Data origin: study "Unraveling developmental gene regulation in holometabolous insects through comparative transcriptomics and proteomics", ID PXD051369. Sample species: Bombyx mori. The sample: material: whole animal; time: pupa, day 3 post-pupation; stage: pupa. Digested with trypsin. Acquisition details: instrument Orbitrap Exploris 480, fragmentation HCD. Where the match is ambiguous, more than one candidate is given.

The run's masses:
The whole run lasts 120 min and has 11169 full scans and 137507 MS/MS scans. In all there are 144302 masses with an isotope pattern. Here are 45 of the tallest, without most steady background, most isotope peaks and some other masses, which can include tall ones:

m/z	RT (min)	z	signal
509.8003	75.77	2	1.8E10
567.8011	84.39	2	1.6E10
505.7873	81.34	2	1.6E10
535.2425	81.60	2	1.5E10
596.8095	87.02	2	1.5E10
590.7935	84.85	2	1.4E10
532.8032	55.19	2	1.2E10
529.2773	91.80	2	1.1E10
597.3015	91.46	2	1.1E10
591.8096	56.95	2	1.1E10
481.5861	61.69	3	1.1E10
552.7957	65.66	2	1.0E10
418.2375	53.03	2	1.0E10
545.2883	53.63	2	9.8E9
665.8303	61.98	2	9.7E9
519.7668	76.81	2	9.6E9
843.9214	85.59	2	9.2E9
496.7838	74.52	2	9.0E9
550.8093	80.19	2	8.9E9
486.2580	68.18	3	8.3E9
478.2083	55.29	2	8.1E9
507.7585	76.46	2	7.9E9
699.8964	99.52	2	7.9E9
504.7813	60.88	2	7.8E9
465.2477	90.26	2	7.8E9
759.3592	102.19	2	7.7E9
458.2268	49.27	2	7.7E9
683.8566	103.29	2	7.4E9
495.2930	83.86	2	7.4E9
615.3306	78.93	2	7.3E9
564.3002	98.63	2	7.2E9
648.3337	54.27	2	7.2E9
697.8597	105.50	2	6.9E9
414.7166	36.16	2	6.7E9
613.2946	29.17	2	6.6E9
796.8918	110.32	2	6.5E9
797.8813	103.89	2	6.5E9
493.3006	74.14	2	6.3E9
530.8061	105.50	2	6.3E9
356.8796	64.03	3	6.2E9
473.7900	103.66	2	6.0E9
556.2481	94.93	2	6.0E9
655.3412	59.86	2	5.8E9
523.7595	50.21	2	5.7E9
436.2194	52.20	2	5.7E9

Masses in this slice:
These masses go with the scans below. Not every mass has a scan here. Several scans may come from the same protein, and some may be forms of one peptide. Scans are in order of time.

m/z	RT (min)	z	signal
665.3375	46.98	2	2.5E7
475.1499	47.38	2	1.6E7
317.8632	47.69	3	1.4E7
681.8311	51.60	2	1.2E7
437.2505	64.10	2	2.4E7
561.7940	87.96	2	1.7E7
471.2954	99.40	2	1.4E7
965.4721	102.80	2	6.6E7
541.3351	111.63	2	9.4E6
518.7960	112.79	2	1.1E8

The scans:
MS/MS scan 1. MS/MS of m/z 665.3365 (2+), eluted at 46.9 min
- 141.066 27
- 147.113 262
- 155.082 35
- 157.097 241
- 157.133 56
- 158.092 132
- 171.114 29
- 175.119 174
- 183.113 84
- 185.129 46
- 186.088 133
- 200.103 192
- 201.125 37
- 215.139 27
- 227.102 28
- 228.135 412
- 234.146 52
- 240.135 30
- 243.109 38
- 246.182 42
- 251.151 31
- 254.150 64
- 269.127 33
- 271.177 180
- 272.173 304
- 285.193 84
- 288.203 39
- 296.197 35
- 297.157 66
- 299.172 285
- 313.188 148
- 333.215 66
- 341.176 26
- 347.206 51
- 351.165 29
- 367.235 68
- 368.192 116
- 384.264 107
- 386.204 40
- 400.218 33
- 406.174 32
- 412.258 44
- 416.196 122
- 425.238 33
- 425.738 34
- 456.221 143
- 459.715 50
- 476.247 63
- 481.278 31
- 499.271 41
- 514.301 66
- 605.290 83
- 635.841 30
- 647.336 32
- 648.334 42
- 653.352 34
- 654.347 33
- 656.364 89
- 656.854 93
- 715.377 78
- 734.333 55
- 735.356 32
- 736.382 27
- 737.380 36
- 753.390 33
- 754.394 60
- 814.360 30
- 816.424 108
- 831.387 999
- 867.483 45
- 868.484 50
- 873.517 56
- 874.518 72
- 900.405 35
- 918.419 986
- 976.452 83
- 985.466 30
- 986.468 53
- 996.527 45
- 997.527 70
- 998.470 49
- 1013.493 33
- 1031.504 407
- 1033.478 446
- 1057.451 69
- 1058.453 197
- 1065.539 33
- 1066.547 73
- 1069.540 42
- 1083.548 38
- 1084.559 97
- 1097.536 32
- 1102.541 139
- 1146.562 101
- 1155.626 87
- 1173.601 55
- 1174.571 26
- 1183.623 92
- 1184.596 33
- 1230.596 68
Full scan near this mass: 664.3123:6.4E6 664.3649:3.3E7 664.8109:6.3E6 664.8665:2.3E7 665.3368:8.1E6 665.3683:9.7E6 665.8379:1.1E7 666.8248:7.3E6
Best hit: VGAALSPEEEATR, near certain
Peak annotations: 157.097 (b2), 157.133 (AL-CO internal), 158.092 (y1-NH3), 175.119 (y1), 183.113 (LS-H2O internal), 185.129 (AL internal), 200.103 (GAA internal), 201.125 (LS internal), 227.102 (PE internal), 228.135 (b3), 271.177 (a4), 299.172 (b4), 313.188 (GAAL internal), 347.206 (y3), 384.264 (a5), 412.258 (b5), 416.196 (y7^2+), 459.715 (y8^2+), 476.247 (y4), 481.278 (b6-H2O), 605.290 (y5), 734.333 (y6), 814.360 (y7-NH3), 831.387 (y7), 900.405 (y8-H2O), 918.419 (y8), 1013.493 (y9-H2O), 1031.504 (y9), 1102.541 (y10), 1230.596 (y12)

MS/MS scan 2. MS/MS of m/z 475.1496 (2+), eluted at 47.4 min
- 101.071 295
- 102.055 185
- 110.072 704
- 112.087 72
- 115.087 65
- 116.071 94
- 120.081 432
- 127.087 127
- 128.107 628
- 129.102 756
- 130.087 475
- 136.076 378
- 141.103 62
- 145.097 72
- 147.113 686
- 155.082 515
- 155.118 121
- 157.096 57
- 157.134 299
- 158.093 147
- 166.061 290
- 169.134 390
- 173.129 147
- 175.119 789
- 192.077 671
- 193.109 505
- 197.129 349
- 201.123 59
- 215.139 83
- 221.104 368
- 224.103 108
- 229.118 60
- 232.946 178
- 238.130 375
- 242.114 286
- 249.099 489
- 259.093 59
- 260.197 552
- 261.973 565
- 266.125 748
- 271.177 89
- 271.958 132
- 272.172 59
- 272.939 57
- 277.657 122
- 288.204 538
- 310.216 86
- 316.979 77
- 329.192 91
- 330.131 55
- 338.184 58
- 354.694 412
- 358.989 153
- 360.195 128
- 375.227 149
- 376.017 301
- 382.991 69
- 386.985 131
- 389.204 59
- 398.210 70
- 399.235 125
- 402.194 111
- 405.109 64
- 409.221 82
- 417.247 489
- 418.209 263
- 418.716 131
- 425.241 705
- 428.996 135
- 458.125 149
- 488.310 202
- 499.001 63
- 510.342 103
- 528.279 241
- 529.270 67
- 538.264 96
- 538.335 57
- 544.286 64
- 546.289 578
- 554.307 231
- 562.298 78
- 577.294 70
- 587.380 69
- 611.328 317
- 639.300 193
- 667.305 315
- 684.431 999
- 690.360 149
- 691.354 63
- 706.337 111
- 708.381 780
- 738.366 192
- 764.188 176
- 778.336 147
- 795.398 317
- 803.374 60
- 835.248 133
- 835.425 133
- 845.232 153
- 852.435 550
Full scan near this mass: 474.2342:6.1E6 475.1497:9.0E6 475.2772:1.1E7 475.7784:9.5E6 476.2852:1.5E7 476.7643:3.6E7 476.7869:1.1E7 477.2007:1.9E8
Best hit: no reliable match

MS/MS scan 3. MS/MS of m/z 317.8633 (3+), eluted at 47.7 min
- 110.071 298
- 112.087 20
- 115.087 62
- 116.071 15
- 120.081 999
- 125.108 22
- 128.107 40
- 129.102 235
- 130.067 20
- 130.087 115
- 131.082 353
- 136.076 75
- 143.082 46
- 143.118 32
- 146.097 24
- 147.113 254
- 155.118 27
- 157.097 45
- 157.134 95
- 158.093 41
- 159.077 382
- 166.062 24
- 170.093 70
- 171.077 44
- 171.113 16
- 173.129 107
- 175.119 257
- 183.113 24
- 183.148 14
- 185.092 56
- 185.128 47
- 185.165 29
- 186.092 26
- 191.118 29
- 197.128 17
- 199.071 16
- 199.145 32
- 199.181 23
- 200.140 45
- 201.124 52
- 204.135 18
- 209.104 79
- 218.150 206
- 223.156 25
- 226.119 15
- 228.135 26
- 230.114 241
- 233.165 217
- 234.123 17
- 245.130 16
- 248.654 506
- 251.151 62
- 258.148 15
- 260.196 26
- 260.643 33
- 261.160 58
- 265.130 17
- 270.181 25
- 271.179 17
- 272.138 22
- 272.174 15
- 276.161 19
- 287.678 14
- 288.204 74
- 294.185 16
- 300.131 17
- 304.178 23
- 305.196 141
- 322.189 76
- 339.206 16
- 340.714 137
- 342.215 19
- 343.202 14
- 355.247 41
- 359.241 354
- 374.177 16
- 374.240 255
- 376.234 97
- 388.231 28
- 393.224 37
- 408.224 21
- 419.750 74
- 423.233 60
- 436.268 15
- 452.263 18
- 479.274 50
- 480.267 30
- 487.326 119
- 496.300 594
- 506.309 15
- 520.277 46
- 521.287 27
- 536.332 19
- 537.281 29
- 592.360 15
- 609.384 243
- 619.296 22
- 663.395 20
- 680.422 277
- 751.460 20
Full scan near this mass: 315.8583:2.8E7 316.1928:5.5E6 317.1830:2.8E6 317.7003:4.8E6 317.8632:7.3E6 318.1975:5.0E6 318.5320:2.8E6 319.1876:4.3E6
Best hit: LSAALHALR, near certain
Peak annotations: 110.071 (imm H), 112.087 (imm R-NH3), 158.093 (y1-NH3), 173.129 (a2), 175.119 (y1), 183.113 (b2-H2O), 201.124 (b2), 230.114 (SAA internal), 248.654 (y4^2+), 271.179 (y2-NH3), 288.204 (y2), 305.196 (y5^2+), 322.189 (ALH internal), 340.714 (y6^2+), 342.215 (y3-NH3), 343.202 (b4), 359.241 (y3), 376.234 (y7^2+), 393.224 (AALH internal), 419.750 (y8^2+), 479.274 (y4-NH3), 496.300 (y4), 592.360 (y5-NH3), 609.384 (y5), 663.395 (y6-NH3), 680.422 (y6), 751.460 (y7)

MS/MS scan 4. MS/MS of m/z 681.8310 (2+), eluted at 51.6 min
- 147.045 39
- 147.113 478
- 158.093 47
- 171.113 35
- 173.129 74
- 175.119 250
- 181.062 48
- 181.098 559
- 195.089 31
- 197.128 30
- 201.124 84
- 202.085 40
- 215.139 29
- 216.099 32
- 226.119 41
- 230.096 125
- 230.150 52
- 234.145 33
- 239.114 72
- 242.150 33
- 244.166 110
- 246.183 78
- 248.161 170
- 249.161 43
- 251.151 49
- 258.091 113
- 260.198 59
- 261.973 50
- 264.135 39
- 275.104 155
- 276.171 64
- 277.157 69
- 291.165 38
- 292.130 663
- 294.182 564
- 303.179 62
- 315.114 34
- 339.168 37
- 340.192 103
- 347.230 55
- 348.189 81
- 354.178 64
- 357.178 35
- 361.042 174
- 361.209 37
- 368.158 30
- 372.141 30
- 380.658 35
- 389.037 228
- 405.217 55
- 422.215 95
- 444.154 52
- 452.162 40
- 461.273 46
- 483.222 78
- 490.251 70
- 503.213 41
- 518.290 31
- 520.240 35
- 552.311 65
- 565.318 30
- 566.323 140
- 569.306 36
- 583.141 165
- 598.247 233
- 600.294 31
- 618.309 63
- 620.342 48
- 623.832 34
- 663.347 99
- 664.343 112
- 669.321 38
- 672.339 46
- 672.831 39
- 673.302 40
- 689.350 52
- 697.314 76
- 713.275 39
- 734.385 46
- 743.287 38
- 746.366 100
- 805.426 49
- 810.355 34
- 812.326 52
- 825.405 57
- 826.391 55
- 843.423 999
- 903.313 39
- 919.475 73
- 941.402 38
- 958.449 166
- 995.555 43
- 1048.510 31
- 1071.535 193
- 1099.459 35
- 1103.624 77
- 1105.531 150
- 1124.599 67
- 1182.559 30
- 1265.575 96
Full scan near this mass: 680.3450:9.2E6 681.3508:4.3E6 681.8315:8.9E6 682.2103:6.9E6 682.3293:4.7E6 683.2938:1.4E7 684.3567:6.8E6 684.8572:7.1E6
Best hit: YQLDPGAQEDVK, near certain
Peak annotations: 147.113 (y1), 226.119 (PGA internal), 246.183 (y2), 264.135 (a2), 275.104 (b2-NH3), 292.130 (b2), 354.178 (PGAQ internal), 357.178 (QLD internal), 361.209 (y3), 405.217 (b3), 422.215 (y8^2+), 483.222 (PGAQE internal), 490.251 (y4), 503.213 (b4-NH3), 520.240 (b4), 598.247 (PGAQED internal), 600.294 (y11^2+), 618.309 (y5), 672.831 (p-H2O^2+), 689.350 (y6), 746.366 (y7), 825.405 (y8-H2O), 826.391 (y8-NH3), 843.423 (y8), 958.449 (y9), 1071.535 (y10), 1182.559 (y11-NH3)

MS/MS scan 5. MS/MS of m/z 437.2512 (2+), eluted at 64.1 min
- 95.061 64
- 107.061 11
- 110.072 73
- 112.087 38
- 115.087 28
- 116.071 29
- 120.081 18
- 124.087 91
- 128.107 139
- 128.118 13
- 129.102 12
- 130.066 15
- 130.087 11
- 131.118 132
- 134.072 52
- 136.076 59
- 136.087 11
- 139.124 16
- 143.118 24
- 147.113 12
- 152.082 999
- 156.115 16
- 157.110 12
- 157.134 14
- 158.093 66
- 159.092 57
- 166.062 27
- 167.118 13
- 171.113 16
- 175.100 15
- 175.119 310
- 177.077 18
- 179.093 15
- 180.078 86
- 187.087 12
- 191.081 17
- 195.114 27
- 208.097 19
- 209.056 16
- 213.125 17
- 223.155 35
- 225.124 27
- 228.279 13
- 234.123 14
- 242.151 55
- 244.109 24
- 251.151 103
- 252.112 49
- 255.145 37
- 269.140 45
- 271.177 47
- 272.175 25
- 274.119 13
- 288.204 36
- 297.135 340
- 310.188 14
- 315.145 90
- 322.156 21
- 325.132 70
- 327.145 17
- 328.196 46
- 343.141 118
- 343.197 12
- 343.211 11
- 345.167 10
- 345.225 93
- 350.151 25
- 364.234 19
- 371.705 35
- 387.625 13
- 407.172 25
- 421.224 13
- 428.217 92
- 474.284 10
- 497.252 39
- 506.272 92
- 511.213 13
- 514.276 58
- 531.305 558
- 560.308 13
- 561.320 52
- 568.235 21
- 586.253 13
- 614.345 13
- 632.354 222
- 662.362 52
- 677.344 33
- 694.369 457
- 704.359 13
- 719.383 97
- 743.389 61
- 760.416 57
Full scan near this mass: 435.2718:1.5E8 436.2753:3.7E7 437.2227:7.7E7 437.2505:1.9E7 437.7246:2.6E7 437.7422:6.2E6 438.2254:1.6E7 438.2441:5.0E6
Best hit: LQASWLR, near certain
Peak annotations: 112.087 (imm R-NH3), 157.110 (y1-H2O), 158.093 (y1-NH3), 159.092 (imm W), 175.119 (y1), 225.124 (b2-NH3), 242.151 (b2), 271.177 (y2-NH3), 288.204 (y2), 371.705 (y6-H2O^2+), 474.284 (y3), 561.320 (y4), 614.345 (y5-H2O), 632.354 (y5), 743.389 (y6-NH3), 760.416 (y6)

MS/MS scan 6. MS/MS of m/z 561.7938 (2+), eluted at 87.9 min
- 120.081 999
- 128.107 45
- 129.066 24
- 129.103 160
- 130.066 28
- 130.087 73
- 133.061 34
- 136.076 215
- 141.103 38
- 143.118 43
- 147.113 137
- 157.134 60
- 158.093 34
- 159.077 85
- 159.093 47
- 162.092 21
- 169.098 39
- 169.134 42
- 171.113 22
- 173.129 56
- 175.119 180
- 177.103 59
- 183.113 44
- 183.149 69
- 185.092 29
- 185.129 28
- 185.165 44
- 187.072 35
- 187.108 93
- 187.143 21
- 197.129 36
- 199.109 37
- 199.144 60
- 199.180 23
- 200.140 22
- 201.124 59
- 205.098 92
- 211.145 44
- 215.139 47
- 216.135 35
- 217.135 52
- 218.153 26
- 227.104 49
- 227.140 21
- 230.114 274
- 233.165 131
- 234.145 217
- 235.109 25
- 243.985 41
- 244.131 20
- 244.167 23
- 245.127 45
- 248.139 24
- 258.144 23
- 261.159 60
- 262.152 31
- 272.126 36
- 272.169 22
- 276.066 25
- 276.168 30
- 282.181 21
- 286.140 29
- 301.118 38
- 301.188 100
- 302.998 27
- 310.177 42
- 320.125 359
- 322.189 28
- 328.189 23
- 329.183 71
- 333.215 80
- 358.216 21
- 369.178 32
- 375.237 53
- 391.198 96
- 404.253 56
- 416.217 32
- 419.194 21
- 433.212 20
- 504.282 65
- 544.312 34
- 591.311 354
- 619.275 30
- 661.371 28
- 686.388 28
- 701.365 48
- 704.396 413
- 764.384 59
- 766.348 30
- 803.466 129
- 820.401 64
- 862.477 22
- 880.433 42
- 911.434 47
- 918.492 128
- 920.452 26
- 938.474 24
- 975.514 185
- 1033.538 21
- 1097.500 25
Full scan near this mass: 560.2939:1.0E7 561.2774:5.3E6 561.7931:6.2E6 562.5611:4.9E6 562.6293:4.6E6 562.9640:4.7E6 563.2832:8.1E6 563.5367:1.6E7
Best hit: FGDVLSELSR, near certain
Peak annotations: 120.081 (imm F), 158.093 (y1-NH3), 173.129 (LS-CO internal), 175.119 (y1), 177.103 (a2), 183.113 (LS-H2O internal), 201.124 (LS internal), 205.098 (b2), 245.127 (y2-NH3), 262.152 (y2), 272.126 (GDV internal), 320.125 (b3), 328.189 (DVL internal), 375.237 (y3), 391.198 (a4), 419.194 (b4), 504.282 (y4), 591.311 (y5), 686.388 (y6-H2O), 704.396 (y6), 803.466 (y7), 918.492 (y8), 975.514 (y9)

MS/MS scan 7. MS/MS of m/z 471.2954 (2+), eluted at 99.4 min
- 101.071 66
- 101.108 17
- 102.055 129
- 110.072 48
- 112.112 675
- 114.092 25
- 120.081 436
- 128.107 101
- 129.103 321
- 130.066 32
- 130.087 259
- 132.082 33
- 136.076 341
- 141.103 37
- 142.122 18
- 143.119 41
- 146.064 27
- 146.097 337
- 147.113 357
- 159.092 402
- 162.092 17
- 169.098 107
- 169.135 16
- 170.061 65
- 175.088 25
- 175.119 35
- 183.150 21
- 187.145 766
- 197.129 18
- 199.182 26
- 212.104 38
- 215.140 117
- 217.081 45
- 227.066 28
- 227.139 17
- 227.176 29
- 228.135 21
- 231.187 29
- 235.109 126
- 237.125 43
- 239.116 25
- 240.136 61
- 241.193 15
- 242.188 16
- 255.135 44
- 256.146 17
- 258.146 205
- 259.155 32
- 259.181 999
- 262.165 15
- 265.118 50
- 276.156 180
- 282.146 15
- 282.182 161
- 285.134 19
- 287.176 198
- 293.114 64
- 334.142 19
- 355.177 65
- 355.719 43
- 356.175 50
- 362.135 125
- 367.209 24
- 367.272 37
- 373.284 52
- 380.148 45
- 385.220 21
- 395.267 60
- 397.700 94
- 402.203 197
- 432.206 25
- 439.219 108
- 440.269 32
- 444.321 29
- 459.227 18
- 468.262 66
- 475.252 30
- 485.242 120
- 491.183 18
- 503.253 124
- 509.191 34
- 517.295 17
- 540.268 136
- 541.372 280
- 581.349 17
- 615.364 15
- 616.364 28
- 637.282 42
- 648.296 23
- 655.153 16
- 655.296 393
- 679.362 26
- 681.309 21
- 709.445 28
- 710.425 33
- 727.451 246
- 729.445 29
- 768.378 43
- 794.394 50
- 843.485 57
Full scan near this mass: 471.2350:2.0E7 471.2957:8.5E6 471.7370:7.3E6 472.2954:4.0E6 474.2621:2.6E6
Best hit: TLWPAILK, likely
Peak annotations: 101.108 (imm K), 129.103 (y1-H2O), 130.087 (y1-NH3), 147.113 (y1), 159.092 (imm W), 187.145 (a2), 197.129 (b2-H2O), 215.140 (b2), 242.188 (y2-H2O), 282.182 (PAI internal), 355.177 (WPA internal), 355.719 (y6-NH3^2+), 373.284 (y3), 395.267 (PAIL internal), 444.321 (y4), 468.262 (LWPA internal), 541.372 (y5), 710.425 (y6-NH3), 727.451 (y6)

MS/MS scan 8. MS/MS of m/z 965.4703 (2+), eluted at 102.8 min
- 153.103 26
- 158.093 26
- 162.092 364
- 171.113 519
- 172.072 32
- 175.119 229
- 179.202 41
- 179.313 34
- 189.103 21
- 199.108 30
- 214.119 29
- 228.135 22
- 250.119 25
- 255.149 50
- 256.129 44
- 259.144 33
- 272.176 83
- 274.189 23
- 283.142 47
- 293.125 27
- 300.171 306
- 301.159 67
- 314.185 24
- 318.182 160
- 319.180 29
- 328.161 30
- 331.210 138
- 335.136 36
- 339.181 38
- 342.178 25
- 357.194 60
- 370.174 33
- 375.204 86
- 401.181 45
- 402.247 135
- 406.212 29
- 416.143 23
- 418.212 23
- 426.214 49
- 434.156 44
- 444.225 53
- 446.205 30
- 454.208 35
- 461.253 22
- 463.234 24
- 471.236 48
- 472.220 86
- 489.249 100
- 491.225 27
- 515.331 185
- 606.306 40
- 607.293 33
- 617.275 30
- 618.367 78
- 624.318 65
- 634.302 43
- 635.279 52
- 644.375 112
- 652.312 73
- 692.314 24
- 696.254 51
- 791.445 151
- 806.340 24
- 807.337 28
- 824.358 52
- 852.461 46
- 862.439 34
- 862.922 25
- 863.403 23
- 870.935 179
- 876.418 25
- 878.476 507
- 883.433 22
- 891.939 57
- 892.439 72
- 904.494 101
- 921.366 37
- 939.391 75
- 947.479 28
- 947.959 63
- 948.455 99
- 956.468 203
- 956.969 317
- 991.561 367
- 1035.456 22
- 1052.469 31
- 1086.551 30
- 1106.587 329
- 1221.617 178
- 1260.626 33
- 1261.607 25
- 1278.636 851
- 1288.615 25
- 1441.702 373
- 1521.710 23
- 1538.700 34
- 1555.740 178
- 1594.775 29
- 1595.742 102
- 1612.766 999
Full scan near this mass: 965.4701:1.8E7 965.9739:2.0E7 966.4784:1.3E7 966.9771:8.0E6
Best hit: no confident match

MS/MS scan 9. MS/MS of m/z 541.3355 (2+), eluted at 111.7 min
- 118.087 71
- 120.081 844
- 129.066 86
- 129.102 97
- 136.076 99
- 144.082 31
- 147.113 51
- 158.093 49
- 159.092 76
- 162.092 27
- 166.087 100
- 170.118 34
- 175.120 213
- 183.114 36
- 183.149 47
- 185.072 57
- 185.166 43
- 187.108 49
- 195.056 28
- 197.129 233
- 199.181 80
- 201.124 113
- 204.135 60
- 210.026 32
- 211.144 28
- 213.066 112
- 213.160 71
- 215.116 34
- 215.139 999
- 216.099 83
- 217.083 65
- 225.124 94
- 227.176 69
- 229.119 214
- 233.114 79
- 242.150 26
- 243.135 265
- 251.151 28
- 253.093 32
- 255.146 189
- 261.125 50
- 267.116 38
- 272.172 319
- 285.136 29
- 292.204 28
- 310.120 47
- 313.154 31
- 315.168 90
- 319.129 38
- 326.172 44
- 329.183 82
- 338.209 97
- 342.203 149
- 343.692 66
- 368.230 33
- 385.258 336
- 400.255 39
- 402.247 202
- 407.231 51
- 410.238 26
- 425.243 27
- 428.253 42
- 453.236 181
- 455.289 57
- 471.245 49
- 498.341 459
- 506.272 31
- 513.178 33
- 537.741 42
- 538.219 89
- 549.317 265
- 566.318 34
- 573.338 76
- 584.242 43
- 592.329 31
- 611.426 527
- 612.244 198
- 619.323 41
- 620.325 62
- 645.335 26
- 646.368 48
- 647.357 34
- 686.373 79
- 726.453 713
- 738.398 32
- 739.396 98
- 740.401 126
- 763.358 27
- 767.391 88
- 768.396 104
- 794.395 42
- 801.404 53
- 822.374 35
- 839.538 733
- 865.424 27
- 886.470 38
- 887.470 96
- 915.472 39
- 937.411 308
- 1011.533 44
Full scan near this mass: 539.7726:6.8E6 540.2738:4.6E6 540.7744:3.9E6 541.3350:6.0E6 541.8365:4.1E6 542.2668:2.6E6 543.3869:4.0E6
Best hit: EILDLLLPR, near certain
Peak annotations: 158.093 (y1-NH3), 175.120 (y1), 183.149 (LP-CO internal), 199.181 (IL-CO internal), 201.124 (LD-CO internal), 211.144 (LP internal), 215.139 (a2), 225.124 (b2-H2O), 227.176 (IL internal), 229.119 (LD internal), 243.135 (b2), 255.146 (y2-NH3), 272.172 (y2), 338.209 (b3-H2O), 342.203 (ILD internal), 368.230 (y3-NH3), 385.258 (y3), 453.236 (b4-H2O), 455.289 (ILDL internal), 471.245 (b4), 498.341 (y4), 566.318 (b5-H2O), 611.426 (y5), 726.453 (y6), 839.538 (y7)

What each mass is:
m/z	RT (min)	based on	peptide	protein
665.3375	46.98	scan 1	VGAALSPEEEATR	Nucleoporin Nup54 (A0A8R2DN48)
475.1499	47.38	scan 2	not assigned	-
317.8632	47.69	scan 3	LSAALHALR	Nucleoporin Nup54 (A0A8R2DN48)
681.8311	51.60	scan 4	YQLDPGAQEDVK	Nucleoporin Nup54 (A0A8R2DN48)
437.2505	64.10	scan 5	LQASWLR	Nucleoporin Nup54 (A0A8R2DN48)
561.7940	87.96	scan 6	FGDVLSELSR	Proteasome activator complex subunit 4 (A0A8R2R8D6)
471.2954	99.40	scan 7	TLWPAILK (uncertain)	Proteasome activator complex subunit 4 (A0A8R2R8D6), if the peptide is right
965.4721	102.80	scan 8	not assigned	-
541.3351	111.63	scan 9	EILDLLLPR	Proteasome activator complex subunit 4 (A0A8R2R8D6)
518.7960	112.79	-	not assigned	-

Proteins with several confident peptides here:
- Scans 1, 3, 4 and 5: 4 peptides of Nucleoporin Nup54 (A0A8R2DN48). These scans cover residues 411-417, 440-448, 464-476 and 520-531 of its 568 residues.
- Scans 6 and 9: 2 peptides of Proteasome activator complex subunit 4 (A0A8R2R8D6). These scans cover residues 230-238 and 1899-1908 of its 1961 residues. Scan 7 may belong here too.